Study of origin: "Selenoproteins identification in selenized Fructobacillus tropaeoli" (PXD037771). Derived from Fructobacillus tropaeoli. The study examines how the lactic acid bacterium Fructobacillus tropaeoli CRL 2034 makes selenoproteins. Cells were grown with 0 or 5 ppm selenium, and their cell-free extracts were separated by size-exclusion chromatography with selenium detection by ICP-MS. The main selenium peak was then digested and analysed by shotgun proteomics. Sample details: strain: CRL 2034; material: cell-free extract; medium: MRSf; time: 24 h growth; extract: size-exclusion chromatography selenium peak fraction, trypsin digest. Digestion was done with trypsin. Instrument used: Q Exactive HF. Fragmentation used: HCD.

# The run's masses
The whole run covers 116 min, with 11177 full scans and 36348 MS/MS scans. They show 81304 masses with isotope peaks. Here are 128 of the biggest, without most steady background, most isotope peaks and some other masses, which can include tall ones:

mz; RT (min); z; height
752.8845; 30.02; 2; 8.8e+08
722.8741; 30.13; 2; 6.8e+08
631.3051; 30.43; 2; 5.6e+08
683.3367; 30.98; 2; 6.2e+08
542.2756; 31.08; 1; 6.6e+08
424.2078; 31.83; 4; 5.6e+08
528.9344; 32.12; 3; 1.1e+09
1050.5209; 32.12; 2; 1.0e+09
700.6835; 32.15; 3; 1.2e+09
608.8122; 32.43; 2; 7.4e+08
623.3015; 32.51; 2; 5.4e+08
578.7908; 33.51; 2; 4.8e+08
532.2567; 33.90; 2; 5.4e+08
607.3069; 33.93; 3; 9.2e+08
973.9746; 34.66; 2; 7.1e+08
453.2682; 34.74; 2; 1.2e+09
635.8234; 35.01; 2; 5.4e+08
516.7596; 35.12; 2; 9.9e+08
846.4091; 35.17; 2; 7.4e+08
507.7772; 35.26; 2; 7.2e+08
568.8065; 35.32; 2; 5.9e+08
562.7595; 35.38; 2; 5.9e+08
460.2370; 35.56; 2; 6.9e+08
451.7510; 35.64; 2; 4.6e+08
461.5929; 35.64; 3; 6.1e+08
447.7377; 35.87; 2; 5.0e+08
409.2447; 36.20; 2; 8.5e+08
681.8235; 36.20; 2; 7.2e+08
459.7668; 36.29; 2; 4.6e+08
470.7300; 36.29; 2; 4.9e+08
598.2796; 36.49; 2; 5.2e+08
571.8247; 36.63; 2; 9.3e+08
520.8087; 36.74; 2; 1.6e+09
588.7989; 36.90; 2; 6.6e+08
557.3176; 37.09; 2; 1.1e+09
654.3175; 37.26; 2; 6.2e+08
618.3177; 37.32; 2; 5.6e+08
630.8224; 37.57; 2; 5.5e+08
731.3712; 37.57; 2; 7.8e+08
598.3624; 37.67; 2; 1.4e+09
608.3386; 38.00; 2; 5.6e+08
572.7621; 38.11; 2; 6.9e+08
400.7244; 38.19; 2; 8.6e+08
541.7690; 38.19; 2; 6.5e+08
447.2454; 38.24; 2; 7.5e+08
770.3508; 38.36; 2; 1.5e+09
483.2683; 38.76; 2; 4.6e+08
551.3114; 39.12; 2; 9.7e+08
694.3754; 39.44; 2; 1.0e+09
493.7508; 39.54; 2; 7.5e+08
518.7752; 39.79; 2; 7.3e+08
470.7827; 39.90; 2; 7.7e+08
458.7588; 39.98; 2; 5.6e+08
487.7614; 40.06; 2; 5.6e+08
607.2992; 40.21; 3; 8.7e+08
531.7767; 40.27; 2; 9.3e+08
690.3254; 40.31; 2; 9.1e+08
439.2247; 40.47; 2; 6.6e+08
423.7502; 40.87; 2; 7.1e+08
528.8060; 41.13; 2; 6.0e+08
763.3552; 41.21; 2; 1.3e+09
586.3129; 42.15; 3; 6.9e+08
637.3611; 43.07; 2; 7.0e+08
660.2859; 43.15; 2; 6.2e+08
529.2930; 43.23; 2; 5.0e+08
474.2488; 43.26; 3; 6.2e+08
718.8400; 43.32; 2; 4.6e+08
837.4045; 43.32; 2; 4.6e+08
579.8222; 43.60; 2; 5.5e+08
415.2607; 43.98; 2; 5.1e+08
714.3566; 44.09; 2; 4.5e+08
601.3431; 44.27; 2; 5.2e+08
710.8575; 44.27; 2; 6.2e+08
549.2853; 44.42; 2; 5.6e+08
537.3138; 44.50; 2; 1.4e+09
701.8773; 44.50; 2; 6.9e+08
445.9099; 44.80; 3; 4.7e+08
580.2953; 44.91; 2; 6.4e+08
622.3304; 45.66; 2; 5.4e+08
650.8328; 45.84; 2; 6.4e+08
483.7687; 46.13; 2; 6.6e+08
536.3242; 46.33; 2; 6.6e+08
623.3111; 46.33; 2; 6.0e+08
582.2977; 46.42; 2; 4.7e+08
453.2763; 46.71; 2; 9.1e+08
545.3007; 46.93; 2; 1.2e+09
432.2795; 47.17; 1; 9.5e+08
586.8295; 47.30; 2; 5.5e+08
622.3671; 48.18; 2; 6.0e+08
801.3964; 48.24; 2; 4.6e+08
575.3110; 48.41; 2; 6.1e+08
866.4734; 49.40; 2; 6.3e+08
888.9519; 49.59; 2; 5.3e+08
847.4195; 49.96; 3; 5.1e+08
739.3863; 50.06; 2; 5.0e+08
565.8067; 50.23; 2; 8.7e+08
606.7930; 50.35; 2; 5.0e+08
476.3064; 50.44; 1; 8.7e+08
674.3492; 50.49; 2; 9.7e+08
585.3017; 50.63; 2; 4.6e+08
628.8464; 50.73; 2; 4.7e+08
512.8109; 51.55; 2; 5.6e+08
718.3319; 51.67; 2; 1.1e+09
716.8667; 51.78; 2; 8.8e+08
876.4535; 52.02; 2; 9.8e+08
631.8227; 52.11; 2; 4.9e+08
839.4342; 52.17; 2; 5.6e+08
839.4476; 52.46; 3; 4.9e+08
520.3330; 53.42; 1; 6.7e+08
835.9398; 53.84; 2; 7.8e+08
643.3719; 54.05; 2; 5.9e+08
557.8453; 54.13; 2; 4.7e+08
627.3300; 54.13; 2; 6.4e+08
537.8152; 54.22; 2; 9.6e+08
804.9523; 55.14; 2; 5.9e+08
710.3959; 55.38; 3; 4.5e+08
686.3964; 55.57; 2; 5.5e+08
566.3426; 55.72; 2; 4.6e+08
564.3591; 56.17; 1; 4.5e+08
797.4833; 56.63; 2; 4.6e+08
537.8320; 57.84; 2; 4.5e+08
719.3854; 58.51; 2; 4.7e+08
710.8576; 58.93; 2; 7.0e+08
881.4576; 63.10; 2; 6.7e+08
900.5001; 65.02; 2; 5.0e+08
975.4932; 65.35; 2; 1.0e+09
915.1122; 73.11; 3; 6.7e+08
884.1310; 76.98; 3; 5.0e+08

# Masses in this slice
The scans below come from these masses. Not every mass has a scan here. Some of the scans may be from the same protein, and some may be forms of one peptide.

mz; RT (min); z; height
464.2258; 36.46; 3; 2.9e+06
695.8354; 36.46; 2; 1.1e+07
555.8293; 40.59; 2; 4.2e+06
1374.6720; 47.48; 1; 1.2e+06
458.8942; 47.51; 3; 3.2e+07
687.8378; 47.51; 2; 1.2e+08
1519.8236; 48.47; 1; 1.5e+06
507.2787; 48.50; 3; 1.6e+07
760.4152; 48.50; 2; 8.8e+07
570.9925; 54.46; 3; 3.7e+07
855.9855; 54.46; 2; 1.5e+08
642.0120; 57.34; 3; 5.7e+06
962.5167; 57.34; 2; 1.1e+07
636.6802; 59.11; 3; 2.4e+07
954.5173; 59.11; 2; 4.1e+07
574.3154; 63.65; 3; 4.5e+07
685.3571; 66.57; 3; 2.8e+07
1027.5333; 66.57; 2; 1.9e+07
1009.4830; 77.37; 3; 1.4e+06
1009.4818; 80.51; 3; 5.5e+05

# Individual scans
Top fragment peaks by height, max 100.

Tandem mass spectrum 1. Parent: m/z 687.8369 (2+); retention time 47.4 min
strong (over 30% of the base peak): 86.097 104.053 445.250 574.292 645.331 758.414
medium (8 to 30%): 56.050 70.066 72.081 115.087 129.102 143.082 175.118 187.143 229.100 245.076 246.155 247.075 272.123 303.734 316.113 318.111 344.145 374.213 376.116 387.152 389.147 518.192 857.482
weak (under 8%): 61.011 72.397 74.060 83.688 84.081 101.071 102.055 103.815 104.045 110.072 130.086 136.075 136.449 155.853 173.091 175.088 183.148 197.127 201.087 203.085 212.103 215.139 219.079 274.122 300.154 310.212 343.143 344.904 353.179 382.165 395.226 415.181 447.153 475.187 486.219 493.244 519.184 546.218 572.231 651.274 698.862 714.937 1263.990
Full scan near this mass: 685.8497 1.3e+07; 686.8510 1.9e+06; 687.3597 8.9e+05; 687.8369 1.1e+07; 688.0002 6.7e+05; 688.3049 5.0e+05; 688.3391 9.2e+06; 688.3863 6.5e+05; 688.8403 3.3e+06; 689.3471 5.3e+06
Annotation: 175.118 y1+ +R, 246.155 y2+ +A, 374.213 y3+ +Q, 445.250 y4+ +A, 574.292 y5+ +E, 645.331 y6+ +A, 758.414 y7+ +L, 857.482 y8+ +V, 143.082 b2+ +AA, 274.122 b3+ +M, 389.147 b4+ +D, 518.192 b5+ +E, 115.087 a2+, 173.091 int AE-CO, 175.088 int AM-CO, 201.087 int AE, 203.085 int AM, 219.079 int MD-CO, 245.076 int DE, 247.075 int MD, 272.123 int AEA, 318.111 int AMD, 344.145 int DEV, 376.116 int MDE, 447.153 int AMDE, 475.187 int MDEV, 72.081 imm(V), 86.097 imm(L/I), 101.071 imm(Q), 102.055 imm(E), 104.053 imm(M)
Proposed peptide: AAMDEVLAEAQAR
Match probability: 99%

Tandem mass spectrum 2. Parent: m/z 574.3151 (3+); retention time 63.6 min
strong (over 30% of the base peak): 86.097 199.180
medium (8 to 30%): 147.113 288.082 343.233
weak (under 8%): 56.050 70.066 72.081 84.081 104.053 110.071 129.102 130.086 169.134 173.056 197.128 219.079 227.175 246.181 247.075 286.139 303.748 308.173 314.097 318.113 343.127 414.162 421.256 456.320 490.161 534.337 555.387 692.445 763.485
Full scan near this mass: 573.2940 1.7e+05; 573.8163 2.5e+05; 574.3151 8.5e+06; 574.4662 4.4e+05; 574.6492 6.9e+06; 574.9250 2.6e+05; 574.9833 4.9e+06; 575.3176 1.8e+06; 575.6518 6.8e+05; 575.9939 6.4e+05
Annotation: 147.113 y1+ +K, 246.181 y2+ +V, 343.233 y3+ +P, 456.320 y4+ +L, 555.387 y5+ +V, 692.445 y6+ +H, 763.485 y7+ +A, 227.175 b2+ +LL, 129.102 y1-H2O+, 130.086 y1-NH3+, 199.180 a2+, 169.134 int PV-CO, 173.056 int GD, 197.128 int PV, 219.079 int DM-CO, 247.075 int DM, 286.139 int LGD, 288.082 int GDD, 308.173 int AHV, 318.113 int DMA, 421.256 int LAHV, 70.066 imm(P), 72.081 imm(V), 84.081 imm(K-NH3), 86.097 imm(L/I), 104.053 imm(M), 110.071 imm(H)
Proposed peptide: LLGDDMAELAHVLPVK
Match probability: 99%

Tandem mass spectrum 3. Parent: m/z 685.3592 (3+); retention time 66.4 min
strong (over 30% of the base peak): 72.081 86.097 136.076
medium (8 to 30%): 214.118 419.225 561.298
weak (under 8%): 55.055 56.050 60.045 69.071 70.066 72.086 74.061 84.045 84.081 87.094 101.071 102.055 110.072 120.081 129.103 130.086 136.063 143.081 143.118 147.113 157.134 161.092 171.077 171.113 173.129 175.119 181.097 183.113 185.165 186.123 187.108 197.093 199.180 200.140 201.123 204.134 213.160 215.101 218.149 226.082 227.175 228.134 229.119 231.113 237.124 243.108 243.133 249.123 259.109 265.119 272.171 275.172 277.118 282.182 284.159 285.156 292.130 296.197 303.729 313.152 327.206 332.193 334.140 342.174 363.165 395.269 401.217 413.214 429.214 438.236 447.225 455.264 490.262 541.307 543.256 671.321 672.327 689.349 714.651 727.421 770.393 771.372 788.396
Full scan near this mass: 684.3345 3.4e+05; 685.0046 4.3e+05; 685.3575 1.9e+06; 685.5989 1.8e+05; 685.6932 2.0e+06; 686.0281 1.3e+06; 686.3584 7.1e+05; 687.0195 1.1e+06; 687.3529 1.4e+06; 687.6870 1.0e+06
Annotation: 147.113 y1+ +K, 74.061 y1++, 204.134 y2+ +G, 275.172 y3+ +A, 332.193 y4+ +G, 419.225 y5+ +S, 490.262 y6+ +A, 561.298 y7+ +A, 689.349 y8+ +Q, 277.118 b2+ +EF, 334.140 b3+ +G, 447.225 b4+ +L, 788.396 b7+ +NQV, 129.103 y1-H2O+, 130.086 y1-NH3+, 186.123 y2-H2O+, 187.108 y2-NH3+, 401.217 y5-H2O+, 237.124 y6-NH3++, 672.327 y8-NH3+, 259.109 b2-H2O+, 429.214 b4-H2O+, 543.256 b5-H2O+, 671.321 b6-H2O+, 770.393 b7-H2O+, 771.372 b7-NH3+, 102.055 a1+, 249.123 a2+, 143.081 int AA, 143.118 int GL-CO, 171.113 int GL, 173.129 int IS-CO, 183.113 int IS-H2O, 185.165 int VI-CO, 199.180 int II-CO, 200.140 int LN-CO, 201.123 int IS, 213.160 int VI, 227.175 int II, 228.134 int LN, 243.108 int NQ, 265.119 int TY, 285.156 int GLN, 292.130 int YQ, 363.165 int YQA, 413.214 int GLNQ, 455.264 int LNQV, 60.045 imm(S), 72.081 imm(V), 84.045 imm(E-H2O), 84.081 imm(K-NH3), 86.097 imm(L/I), 101.071 imm(Q), 120.081 imm(F), 136.076 imm(Y)
Proposed peptide: EFGLNQVIISTYQAASGAGK
Match probability: 99%

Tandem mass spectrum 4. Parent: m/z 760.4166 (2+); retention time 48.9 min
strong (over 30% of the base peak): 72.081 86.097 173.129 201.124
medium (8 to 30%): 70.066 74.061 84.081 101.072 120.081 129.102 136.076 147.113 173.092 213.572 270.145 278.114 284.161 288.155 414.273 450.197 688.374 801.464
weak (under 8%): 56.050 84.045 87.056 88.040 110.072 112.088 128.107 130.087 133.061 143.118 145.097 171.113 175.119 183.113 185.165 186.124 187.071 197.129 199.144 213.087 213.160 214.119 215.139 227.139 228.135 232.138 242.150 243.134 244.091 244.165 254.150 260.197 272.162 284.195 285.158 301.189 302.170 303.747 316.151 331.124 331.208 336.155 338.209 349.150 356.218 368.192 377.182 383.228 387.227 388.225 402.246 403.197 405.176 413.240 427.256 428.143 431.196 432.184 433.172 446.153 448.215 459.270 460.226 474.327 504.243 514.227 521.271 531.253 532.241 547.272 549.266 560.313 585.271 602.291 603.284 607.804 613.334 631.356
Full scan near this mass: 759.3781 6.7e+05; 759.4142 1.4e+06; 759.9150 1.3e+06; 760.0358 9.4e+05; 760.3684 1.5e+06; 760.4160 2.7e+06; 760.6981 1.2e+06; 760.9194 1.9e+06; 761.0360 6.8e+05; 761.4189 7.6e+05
Annotation: 175.119 y1+ +R, 232.138 y2+ +G, 331.208 y3+ +V, 402.246 y4+ +A, 459.270 y5+ +G, 560.313 y6+ +T, 631.356 y7+ +A, 688.374 y8+ +G, 801.464 y9+ +L, 173.092 b2+ +TA, 336.155 b3+ +Y, 450.197 b4+ +N, 549.266 b5+ +V, 613.334 y7-H2O+, 432.184 b4-H2O+, 433.172 b4-NH3+, 531.253 b5-H2O+, 532.241 b5-NH3+, 602.291 b6-H2O+, 603.284 b6-NH3+, 74.061 a1+, 145.097 a2+, 521.271 a5+, 228.135 int GAV, 242.150 int LGA, 284.195 int AVL, 285.158 int NVA, 349.150 int AYN, 377.182 int YNV, 72.081 imm(V), 86.097 imm(L/I), 87.056 imm(N), 112.088 imm(R-NH3), 136.076 imm(Y)
Proposed peptide: TAYNVAVLGATGAVGR
Match probability: 99%

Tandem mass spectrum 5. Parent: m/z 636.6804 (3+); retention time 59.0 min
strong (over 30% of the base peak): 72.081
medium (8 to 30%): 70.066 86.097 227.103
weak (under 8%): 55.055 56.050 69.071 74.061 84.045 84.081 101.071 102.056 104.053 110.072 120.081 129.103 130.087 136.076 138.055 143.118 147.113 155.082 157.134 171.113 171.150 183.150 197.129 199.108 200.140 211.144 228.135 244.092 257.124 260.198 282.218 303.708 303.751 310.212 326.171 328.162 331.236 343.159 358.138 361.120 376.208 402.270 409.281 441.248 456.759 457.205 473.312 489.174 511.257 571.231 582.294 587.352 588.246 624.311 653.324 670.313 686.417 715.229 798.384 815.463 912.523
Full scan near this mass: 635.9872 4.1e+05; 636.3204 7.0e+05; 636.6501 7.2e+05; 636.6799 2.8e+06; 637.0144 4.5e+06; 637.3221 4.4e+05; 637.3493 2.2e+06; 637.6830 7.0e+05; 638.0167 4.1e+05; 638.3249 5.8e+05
Annotation: 147.113 y1+ +K, 74.061 y1++, 260.198 y2+ +L, 331.236 y3+ +A, 402.270 y4+ +A, 473.312 y5+ +A, 587.352 y6+ +N, 686.417 y7+ +V, 815.463 y8+ +E, 912.523 y9+ +P, 456.759 y9++, 361.120 b3+ +MND, 489.174 b4+ +Q, 588.246 b5+ +V, 798.384 b7+ +PL, 129.103 y1-H2O+, 130.087 y1-NH3+, 183.150 int PL-CO, 197.129 int VP, 199.108 int PE-CO, 200.140 int QV-CO, 211.144 int PL, 227.103 int PE, 228.135 int QV, 244.092 int DQ, 257.124 int NAA, 310.212 int VPL, 326.171 int VPE, 328.162 int NAAA, 343.159 int DQV, 358.138 int NDQ, 409.281 int VPLV, 457.205 int NDQV, 582.294 int PEVNAA, 70.066 imm(P), 72.081 imm(V), 84.045 imm(E-H2O), 84.081 imm(K-NH3), 86.097 imm(L/I), 101.071 imm(Q), 102.056 imm(E), 104.053 imm(M)
Proposed peptide: MNDQVPLVVPEVNAAALK
Match probability: 99%

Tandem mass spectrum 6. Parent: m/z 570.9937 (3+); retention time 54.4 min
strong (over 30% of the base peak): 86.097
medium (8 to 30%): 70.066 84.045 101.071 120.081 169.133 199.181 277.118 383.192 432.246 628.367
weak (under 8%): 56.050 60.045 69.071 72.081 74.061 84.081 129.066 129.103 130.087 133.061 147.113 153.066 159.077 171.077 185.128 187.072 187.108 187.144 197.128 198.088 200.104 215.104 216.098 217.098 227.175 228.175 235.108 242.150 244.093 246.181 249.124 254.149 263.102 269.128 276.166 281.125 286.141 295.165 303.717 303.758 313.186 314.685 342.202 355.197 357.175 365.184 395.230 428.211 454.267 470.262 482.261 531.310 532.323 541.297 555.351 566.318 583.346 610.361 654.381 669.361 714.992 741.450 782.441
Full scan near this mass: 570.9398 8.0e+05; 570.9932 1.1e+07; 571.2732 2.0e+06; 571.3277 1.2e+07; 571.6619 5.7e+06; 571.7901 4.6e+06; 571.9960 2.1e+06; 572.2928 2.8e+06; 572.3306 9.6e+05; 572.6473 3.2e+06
Annotation: 147.113 y1+ +K, 74.061 y1++, 246.181 y2+ +V, 432.246 y4+ +GE, 531.310 y5+ +V, 628.367 y6+ +P, 314.685 y6++, 741.450 y7+ +I, 227.175 b2+ +IL, 342.202 b3+ +D, 470.262 b4+ +Q, 583.346 b5+ +L, 654.381 b6+ +A, 782.441 b7+ +Q, 129.103 y1-H2O+, 130.087 y1-NH3+, 610.361 y6-H2O+, 566.318 b5-NH3+, 199.181 a2+, 555.351 a5+, 159.077 int GE-CO, 169.133 int PV-CO, 185.128 int LA, 187.072 int GE, 197.128 int PV, 198.088 int QS-H2O, 200.104 int AQ, 216.098 int QS, 242.150 int QL, 244.093 int DQ, 254.149 int PVG, 286.141 int VGE, 313.186 int QLA, 357.175 int LDQ, 383.192 int PVGE, 428.211 int DQLA, 482.261 int PVGEV, 60.045 imm(S), 70.066 imm(P), 72.081 imm(V), 84.045 imm(E-H2O), 84.081 imm(K-NH3), 86.097 imm(L/I), 101.071 imm(Q)
Proposed peptide: ILDQLAQSTIPVGEVK
Match probability: 99%

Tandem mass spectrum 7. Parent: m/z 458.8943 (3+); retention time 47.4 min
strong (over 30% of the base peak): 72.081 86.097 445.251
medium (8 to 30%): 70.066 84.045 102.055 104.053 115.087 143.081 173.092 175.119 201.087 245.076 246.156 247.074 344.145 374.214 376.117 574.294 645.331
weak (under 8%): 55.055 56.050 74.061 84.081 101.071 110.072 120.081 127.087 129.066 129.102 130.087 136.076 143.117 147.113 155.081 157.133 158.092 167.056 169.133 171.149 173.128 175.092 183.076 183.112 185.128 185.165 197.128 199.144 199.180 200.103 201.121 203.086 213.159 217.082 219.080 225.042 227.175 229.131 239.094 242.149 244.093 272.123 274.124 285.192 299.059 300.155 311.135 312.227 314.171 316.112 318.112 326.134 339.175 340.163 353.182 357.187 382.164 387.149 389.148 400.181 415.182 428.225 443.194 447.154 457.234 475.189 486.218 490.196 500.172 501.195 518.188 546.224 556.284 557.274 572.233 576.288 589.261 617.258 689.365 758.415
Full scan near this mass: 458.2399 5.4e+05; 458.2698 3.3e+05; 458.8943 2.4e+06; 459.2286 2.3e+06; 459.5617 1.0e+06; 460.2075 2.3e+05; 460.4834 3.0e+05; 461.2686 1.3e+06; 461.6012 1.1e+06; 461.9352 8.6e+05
The same neutral mass as scan 1, in a different charge state and at about the same time. Recurring here: that scan's b5+, y1+, y2+, y3+, y4+, y5+, y6+ and y7+.
Annotation: 175.119 y1+ +R, 246.156 y2+ +A, 374.214 y3+ +Q, 445.251 y4+ +A, 574.294 y5+ +E, 645.331 y6+ +A, 758.415 y7+ +L, 143.081 b2+ +AA, 274.124 b3+ +M, 389.148 b4+ +D, 518.188 b5+ +E, 617.258 b6+ +V, 158.092 y1-NH3+, 229.131 y2-NH3+, 357.187 y3-NH3+, 428.225 y4-NH3+, 556.284 y5-H2O+, 115.087 a2+, 490.196 a5+, 589.261 a6+, 157.133 int LA-CO, 173.092 int AE-CO, 183.076 int AE-H2O, 185.128 int LA, 185.165 int VL-CO, 200.103 int AQ, 201.087 int AE, 203.086 int AM, 213.159 int VL, 217.082 int DE-CO, 219.080 int MD-CO, 245.076 int DE, 247.074 int MD, 272.123 int AEA, 314.171 int LAE, 318.112 int AMD, 326.134 int DEV-H2O, 344.145 int DEV, 376.117 int MDE, 400.181 int AEAQ, 447.154 int AMDE, 475.189 int MDEV, 72.081 imm(V), 84.045 imm(E-H2O), 86.097 imm(L/I), 101.071 imm(Q), 102.055 imm(E), 104.053 imm(M)
Proposed peptide: AAMDEVLAEAQAR
Match probability: 99%

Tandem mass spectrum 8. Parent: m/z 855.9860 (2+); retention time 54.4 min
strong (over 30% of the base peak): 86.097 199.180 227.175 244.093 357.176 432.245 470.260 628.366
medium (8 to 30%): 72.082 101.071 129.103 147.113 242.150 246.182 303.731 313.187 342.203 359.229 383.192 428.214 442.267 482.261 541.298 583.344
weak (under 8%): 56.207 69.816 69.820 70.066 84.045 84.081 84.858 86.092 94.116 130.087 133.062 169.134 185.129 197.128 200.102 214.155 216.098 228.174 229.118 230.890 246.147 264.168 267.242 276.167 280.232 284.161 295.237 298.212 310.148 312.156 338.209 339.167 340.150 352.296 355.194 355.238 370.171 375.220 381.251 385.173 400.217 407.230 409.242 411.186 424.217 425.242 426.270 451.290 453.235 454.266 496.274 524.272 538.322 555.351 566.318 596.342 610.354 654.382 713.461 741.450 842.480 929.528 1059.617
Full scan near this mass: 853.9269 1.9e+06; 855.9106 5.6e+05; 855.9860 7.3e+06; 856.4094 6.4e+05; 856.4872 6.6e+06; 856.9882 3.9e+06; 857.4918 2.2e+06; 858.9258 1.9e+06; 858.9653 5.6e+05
The same neutral mass as scan 6, in a different charge state and at about the same time. Recurring here: that scan's b4+, b5+, b6+, y1+, y2+, y4+, y6+ and y7+.
Annotation: 147.113 y1+ +K, 246.182 y2+ +V, 375.220 y3+ +E, 432.245 y4+ +G, 628.366 y6+ +PV, 741.450 y7+ +I, 929.528 y9+ +ST, 227.175 b2+ +IL, 342.203 b3+ +D, 470.260 b4+ +Q, 583.344 b5+ +L, 654.382 b6+ +A, 129.103 y1-H2O+, 130.087 y1-NH3+, 610.354 y6-H2O+, 453.235 b4-NH3+, 566.318 b5-NH3+, 199.180 a2+, 442.267 a4+, 555.351 a5+, 169.134 int PV-CO, 185.129 int LA, 197.128 int PV, 200.102 int AQ, 214.155 int QL-CO, 216.098 int QS, 229.118 int LD, 242.150 int QL, 244.093 int DQ, 313.187 int QLA, 357.176 int LDQ, 383.192 int PVGE, 400.217 int LAQS, 428.214 int DQLA, 482.261 int PVGEV, 70.066 imm(P), 72.082 imm(V), 84.045 imm(E-H2O), 84.081 imm(K-NH3), 86.097 imm(L/I), 101.071 imm(Q)
Proposed peptide: ILDQLAQSTIPVGEVK
Match probability: 99%

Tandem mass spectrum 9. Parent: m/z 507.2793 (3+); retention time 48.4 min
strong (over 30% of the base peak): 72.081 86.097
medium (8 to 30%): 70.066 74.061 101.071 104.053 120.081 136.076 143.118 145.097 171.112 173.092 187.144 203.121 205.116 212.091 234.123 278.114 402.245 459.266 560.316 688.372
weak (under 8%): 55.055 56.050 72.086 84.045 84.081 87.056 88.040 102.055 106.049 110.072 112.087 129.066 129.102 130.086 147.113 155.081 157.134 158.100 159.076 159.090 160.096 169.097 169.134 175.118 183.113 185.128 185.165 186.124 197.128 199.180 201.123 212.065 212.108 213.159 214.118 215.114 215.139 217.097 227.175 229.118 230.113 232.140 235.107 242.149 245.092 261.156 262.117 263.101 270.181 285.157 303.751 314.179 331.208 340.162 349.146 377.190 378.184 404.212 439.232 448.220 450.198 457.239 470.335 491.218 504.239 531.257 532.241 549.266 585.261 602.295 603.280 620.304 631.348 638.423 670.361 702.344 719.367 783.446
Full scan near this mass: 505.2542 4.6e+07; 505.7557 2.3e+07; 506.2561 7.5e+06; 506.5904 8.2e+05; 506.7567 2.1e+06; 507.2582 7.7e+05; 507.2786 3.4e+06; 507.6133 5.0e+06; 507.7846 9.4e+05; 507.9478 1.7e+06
Same neutral mass as scan 4, in a different charge state and at about the same time. The peaks in common include scan 4's y1+, y2+, y3+, y4+, y5+, y6+, y7+ and y8+.
Annotation: 175.118 y1+ +R, 232.140 y2+ +G, 331.208 y3+ +V, 402.245 y4+ +A, 459.266 y5+ +G, 560.316 y6+ +T, 631.348 y7+ +A, 688.372 y8+ +G, 173.092 b2+ +TA, 450.198 b4+ +YN, 549.266 b5+ +V, 620.304 b6+ +A, 719.367 b7+ +V, 215.114 y2-NH3+, 314.179 y3-NH3+, 670.361 y8-H2O+, 783.446 y9-H2O+, 155.081 b2-H2O+, 531.257 b5-H2O+, 532.241 b5-NH3+, 602.295 b6-H2O+, 603.280 b6-NH3+, 702.344 b7-NH3+, 74.061 a1+, 145.097 a2+, 101.071 int GA-CO, 129.066 int GA, 143.118 int VA-CO, 159.076 int TG, 171.112 int VA, 185.165 int VL-CO, 186.124 int NV-CO, 213.159 int VL, 214.118 int NV, 230.113 int GAT, 235.107 int AY, 242.149 int LGA, 270.181 int VAV, 278.114 int YN, 285.157 int NVA, 448.220 int AYNV, 72.081 imm(V), 86.097 imm(L/I), 87.056 imm(N), 112.087 imm(R-NH3), 136.076 imm(Y)
Proposed peptide: TAYNVAVLGATGAVGR
Match probability: 99%

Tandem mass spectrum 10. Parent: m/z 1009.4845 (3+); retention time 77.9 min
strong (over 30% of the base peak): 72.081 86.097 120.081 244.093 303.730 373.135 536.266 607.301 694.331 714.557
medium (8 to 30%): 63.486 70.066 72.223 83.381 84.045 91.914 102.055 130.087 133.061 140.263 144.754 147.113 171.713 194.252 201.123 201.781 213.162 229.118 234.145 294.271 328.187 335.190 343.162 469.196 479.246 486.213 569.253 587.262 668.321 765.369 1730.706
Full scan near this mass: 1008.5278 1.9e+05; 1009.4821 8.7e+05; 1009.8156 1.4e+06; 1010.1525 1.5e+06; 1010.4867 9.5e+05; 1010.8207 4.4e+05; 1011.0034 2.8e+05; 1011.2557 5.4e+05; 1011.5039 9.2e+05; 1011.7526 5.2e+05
Annotation: 147.113 y1+ +K, 234.145 y2+ +S, 335.190 y3+ +T, 479.246 y5+ +GS, 536.266 y6+ +G, 607.301 y7+ +A, 694.331 y8+ +S, 765.369 y9+ +A, 244.093 b2+ +DQ, 373.135 b3+ +E, 486.213 b4+ +L, 587.262 b5+ +T, 130.087 y1-NH3+, 469.196 b4-NH3+, 569.253 b5-H2O+, 668.321 b6-H2O+, 201.123 int TV, 229.118 int VE, 328.187 int VDI, 343.162 int AGVD, 72.081 imm(V), 84.045 imm(E-H2O), 86.097 imm(L/I), 102.055 imm(E), 120.081 imm(F)
Proposed peptide: DQELTVEEATEDSFAGVDIVLASAGGSTSK
Match probability: 90%

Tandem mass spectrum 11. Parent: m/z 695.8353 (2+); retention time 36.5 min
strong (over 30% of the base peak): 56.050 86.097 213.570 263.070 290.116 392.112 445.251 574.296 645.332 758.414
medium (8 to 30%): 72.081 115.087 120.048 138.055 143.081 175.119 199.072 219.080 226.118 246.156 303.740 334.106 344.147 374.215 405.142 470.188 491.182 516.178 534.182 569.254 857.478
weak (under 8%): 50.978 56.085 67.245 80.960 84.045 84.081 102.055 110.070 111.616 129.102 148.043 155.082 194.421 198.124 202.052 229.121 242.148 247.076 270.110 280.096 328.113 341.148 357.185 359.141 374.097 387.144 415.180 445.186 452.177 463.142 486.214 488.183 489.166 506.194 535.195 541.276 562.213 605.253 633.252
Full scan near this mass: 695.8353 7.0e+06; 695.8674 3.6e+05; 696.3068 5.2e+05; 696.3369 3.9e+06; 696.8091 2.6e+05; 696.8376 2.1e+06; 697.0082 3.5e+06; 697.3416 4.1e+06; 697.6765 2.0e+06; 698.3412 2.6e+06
Compared with scan 7, the neutral mass is about 15.99 Da heavier. The peaks in common include that scan's b2+, y1+, y2+, y3+, y4+, y5+, y6+ and y7+. Moved by the same mass: scan 7's b3+ to 290.116, b4+ to 405.142, b5+ to 534.182, b6+ to 633.252.
Annotation: 175.119 y1+ +R, 246.156 y2+ +A, 374.215 y3+ +Q, 445.251 y4+ +A, 574.296 y5+ +E, 645.332 y6+ +A, 758.414 y7+ +L, 857.478 y8+ +V, 143.081 b2+ +AA, 290.116 b3+ +M[+15.9949], 405.142 b4+ +D, 534.182 b5+ +E, 633.252 b6+ +V, 357.185 y3-NH3+, 226.118 b3-CH4SO+, 341.148 b4-CH4SO+, 470.188 b5-CH4SO+, 516.178 b5-H2O+, 569.254 b6-CH4SO+, 115.087 a2+, 506.194 a5+, 219.080 int AM[+15.9949], 263.070 int M[+15.9949]D, 334.106 int AM[+15.9949]D, 344.147 int DEV, 392.112 int M[+15.9949]DE, 491.182 int M[+15.9949]DEV, 72.081 imm(V), 84.045 imm(E-H2O), 86.097 imm(L/I), 102.055 imm(E)
Proposed peptide: AAM[+15.9949]DEVLAEAQAR
Match probability: 99%

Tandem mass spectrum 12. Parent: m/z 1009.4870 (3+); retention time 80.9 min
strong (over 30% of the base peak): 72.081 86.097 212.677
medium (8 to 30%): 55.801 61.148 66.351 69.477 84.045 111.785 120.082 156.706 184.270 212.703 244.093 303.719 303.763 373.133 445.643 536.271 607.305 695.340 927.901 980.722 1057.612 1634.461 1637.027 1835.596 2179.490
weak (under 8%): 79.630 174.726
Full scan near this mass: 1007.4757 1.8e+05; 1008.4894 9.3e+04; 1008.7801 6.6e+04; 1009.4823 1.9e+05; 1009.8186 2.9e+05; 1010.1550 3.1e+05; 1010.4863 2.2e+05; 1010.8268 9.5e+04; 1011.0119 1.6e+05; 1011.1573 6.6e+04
Same precursor as scan 10, but 3 min later. The peaks in common include that scan's b2+, b3+, y6+ and y7+.
Annotation: 536.271 y6+, 607.305 y7+ +A, 244.093 b2+ +DQ, 373.133 b3+ +E, 72.081 imm(V), 84.045 imm(E-H2O), 86.097 imm(L/I), 120.082 imm(F)
Proposed peptide: DQELTVEEATEDSFAGVDIVLASAGGSTSK
Match probability: 60%

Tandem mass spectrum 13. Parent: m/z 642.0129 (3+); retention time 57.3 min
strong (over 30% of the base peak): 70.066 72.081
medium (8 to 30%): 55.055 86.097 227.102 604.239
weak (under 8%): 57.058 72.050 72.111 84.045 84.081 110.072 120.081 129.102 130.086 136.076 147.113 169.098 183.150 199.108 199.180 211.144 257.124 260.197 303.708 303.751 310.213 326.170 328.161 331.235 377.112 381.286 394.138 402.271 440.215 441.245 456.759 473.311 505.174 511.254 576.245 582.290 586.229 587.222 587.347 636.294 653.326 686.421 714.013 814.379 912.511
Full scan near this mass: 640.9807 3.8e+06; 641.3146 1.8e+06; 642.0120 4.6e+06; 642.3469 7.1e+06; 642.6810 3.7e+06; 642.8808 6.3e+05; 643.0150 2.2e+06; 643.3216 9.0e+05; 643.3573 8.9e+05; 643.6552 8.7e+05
Against scan 5, the neutral mass is about 16.00 Da heavier. Shared peaks include that scan's y2+, y3+, y4+, y5+, y6+, y7+, y9+ and y9++. Moved by the same mass: that scan's b3+ to 377.112, b4+ to 505.174, b5+ to 604.239, b7+ to 814.379.
Annotation: 147.113 y1+ +K, 260.197 y2+ +L, 331.235 y3+ +A, 402.271 y4+ +A, 473.311 y5+ +A, 587.347 y6+ +N, 686.421 y7+ +V, 912.511 y9+ +PE, 456.759 y9++, 377.112 b3+ +M[+15.9949]ND, 505.174 b4+ +Q, 604.239 b5+ +V, 814.379 b7+ +PL, 129.102 y1-H2O+, 130.086 y1-NH3+, 586.229 b5-H2O+, 587.222 b5-NH3+, 576.245 a5+, 183.150 int PL-CO, 199.108 int PE-CO, 211.144 int PL, 227.102 int PE, 257.124 int NAA, 310.213 int VPL, 326.170 int VPE, 328.161 int NAAA, 440.215 int DQVP, 511.254 int PEVNA, 582.290 int PEVNAA, 70.066 imm(P), 72.081 imm(V), 84.045 imm(E-H2O), 84.081 imm(K-NH3), 86.097 imm(L/I)
Proposed peptide: M[+15.9949]NDQVPLVVPEVNAAALK
Match probability: 99%

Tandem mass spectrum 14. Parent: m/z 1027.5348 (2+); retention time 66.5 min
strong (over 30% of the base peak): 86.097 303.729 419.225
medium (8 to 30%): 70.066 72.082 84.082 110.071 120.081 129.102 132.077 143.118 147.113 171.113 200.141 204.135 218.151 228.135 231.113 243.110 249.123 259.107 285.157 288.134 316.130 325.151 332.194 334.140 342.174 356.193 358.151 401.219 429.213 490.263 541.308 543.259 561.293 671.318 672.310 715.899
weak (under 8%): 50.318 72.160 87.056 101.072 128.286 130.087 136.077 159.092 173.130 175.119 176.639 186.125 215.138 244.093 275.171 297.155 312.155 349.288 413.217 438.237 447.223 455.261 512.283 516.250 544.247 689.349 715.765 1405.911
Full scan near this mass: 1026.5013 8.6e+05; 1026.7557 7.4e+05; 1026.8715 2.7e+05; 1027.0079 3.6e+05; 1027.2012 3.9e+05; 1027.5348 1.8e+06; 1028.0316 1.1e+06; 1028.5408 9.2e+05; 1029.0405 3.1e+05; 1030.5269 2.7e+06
Same neutral mass as scan 3, in a different charge state and at about the same time. The peaks in common include scan 3's y1+, y2+, y3+, y4+, y5+, y6+, y7+ and y8+.
Annotation: 147.113 y1+ +K, 204.135 y2+ +G, 275.171 y3+ +A, 332.194 y4+ +G, 419.225 y5+ +S, 490.263 y6+ +A, 561.293 y7+ +A, 689.349 y8+ +Q, 334.140 b3+ +EFG, 447.223 b4+ +L, 129.102 y1-H2O+, 130.087 y1-NH3+, 186.125 y2-H2O+, 401.219 y5-H2O+, 259.107 b2-H2O+, 316.130 b3-H2O+, 429.213 b4-H2O+, 543.259 b5-H2O+, 544.247 b5-NH3+, 671.318 b6-H2O+, 249.123 a2+, 143.118 int GL-CO, 171.113 int GL, 200.141 int LN-CO, 228.135 int LN, 243.110 int NQ, 285.157 int GLN, 342.174 int NQV, 356.193 int LNQ, 413.217 int GLNQ, 455.261 int LNQV, 72.082 imm(V), 84.082 imm(K-NH3), 86.097 imm(L/I), 87.056 imm(N), 101.072 imm(Q), 120.081 imm(F), 136.077 imm(Y)
Proposed peptide: EFGLNQVIISTYQAASGAGK
Match probability: 99%

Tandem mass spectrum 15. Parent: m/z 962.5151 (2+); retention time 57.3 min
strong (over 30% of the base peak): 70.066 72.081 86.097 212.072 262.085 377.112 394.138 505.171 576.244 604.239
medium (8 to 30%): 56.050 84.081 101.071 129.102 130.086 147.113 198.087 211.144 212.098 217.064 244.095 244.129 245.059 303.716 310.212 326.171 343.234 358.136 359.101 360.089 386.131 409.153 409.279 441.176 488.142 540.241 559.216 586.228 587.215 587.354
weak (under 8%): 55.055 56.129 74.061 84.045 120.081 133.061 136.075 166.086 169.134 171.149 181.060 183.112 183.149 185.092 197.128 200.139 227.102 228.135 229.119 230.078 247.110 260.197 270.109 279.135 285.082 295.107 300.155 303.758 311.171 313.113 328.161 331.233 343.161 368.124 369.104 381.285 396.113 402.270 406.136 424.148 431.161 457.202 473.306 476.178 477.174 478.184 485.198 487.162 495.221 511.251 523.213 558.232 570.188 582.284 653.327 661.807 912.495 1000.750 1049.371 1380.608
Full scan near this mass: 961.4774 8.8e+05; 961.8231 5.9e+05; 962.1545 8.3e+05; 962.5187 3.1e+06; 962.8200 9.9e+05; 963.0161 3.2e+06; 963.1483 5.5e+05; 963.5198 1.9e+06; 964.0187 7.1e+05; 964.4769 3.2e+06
Same neutral mass as scan 13, in a different charge state and at about the same time. Shared peaks include scan 13's b4+, b5+, y1+, y2+, y3+, y4+, y5+ and y6+.
Annotation: 147.113 y1+ +K, 260.197 y2+ +L, 331.233 y3+ +A, 402.270 y4+ +A, 473.306 y5+ +A, 587.354 y6+ +N, 262.085 b2+ +M[+15.9949]N, 377.112 b3+ +D, 505.171 b4+ +Q, 604.239 b5+ +V, 129.102 y1-H2O+, 130.086 y1-NH3+, 198.087 b2-CH4SO+, 245.059 b2-NH3+, 313.113 b3-CH4SO+, 359.101 b3-H2O+, 360.089 b3-NH3+, 441.176 b4-CH4SO+, 487.162 b4-H2O+, 488.142 b4-NH3+, 540.241 b5-CH4SO+, 586.228 b5-H2O+, 587.215 b5-NH3+, 477.174 a4+, 576.244 a5+, 169.134 int VP-CO, 183.149 int PL-CO, 197.128 int VP, 200.139 int QV-CO, 211.144 int PL, 227.102 int PE, 228.135 int QV, 229.119 int EV, 230.078 int ND, 244.095 int DQ, 310.212 int VPL, 326.171 int VPE, 328.161 int NAAA, 343.161 int DQV, 358.136 int NDQ, 409.279 int VPLV, 457.202 int NDQV, 511.251 int PEVNA, 582.284 int PEVNAA, 70.066 imm(P), 72.081 imm(V), 84.045 imm(E-H2O), 84.081 imm(K-NH3), 86.097 imm(L/I), 101.071 imm(Q)
Proposed peptide: M[+15.9949]NDQVPLVVPEVNAAALK
Match probability: 99%

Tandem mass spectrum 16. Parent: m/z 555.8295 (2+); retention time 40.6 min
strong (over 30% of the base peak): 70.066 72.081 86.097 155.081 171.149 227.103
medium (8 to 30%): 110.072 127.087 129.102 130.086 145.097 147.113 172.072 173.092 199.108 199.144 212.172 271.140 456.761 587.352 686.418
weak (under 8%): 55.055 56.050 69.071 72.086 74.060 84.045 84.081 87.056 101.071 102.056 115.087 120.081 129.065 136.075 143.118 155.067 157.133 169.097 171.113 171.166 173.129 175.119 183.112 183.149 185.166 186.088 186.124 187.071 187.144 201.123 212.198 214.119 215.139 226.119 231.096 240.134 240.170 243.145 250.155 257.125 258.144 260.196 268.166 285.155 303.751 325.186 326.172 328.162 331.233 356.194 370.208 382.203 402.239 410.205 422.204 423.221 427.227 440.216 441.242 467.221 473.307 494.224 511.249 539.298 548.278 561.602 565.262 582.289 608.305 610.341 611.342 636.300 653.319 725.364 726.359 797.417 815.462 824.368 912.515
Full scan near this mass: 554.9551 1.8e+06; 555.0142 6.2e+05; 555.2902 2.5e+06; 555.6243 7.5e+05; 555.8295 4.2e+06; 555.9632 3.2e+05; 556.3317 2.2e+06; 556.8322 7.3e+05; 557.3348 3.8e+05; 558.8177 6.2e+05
Relative to scan 5, the neutral mass is about 797.37 Da lighter. Recurring here: scan 5's y2+, y3+, y5+, y6+, y7+, y8+, y9+ and y9++.
Annotation: 147.113 y1+ +K, 260.196 y2+ +L, 331.233 y3+ +A, 473.307 y5+ +AA, 587.352 y6+ +N, 686.418 y7+ +V, 815.462 y8+ +E, 912.515 y9+ +P, 456.761 y9++, 199.144 b2+ +VV, 129.102 y1-H2O+, 130.086 y1-NH3+, 171.149 a2+, 186.088 int NA, 186.124 int VN-CO, 199.108 int PE-CO, 214.119 int VN, 227.103 int PE, 257.125 int NAA, 285.155 int VNA, 326.172 int VPE, 328.162 int NAAA, 356.194 int VNAA, 440.216 int PEVN, 511.249 int PEVNA, 582.289 int PEVNAA, 70.066 imm(P), 72.081 imm(V), 84.045 imm(E-H2O), 84.081 imm(K-NH3), 86.097 imm(L/I), 87.056 imm(N), 102.056 imm(E)
Proposed peptide: VVPEVNAAALK
Match probability: 95%

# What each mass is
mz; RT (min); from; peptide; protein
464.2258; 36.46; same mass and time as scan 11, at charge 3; AAM[+15.9949]DEVLAEAQAR; asd
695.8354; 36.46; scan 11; AAM[+15.9949]DEVLAEAQAR; asd
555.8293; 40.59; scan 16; VVPEVNAAALK; asd
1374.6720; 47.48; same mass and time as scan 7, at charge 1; AAMDEVLAEAQAR; asd
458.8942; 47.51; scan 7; AAMDEVLAEAQAR; asd
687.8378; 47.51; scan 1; AAMDEVLAEAQAR; asd
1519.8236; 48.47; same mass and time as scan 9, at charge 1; TAYNVAVLGATGAVGR; asd
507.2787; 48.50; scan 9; TAYNVAVLGATGAVGR; asd
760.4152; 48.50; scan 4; TAYNVAVLGATGAVGR; asd
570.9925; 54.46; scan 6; ILDQLAQSTIPVGEVK; asd
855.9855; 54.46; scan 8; ILDQLAQSTIPVGEVK; asd
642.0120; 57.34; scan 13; M[+15.9949]NDQVPLVVPEVNAAALK; asd
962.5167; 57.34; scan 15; M[+15.9949]NDQVPLVVPEVNAAALK; asd
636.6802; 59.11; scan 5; MNDQVPLVVPEVNAAALK; asd
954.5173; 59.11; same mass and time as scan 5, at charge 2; MNDQVPLVVPEVNAAALK; asd
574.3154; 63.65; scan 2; LLGDDMAELAHVLPVK; asd
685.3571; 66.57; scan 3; EFGLNQVIISTYQAASGAGK; asd
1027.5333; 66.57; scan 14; EFGLNQVIISTYQAASGAGK; asd
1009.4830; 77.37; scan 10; DQELTVEEATEDSFAGVDIVLASAGGSTSK; asd
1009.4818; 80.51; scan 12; DQELTVEEATEDSFAGVDIVLASAGGSTSK (uncertain); asd, if the peptide is right

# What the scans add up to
- Scans 1, 2, 3, 4, 5, 6, 7, 8, 9, 10, 11, 13, 14, 15 and 16: 8 peptides of Aspartate-semialdehyde dehydrogenase (asd, A0A3F3GXW5). These scans cover residues 5-20, 22-37, 53-82, 104-121 and 147-195 of its 363 residues. Scan 12 may belong here too.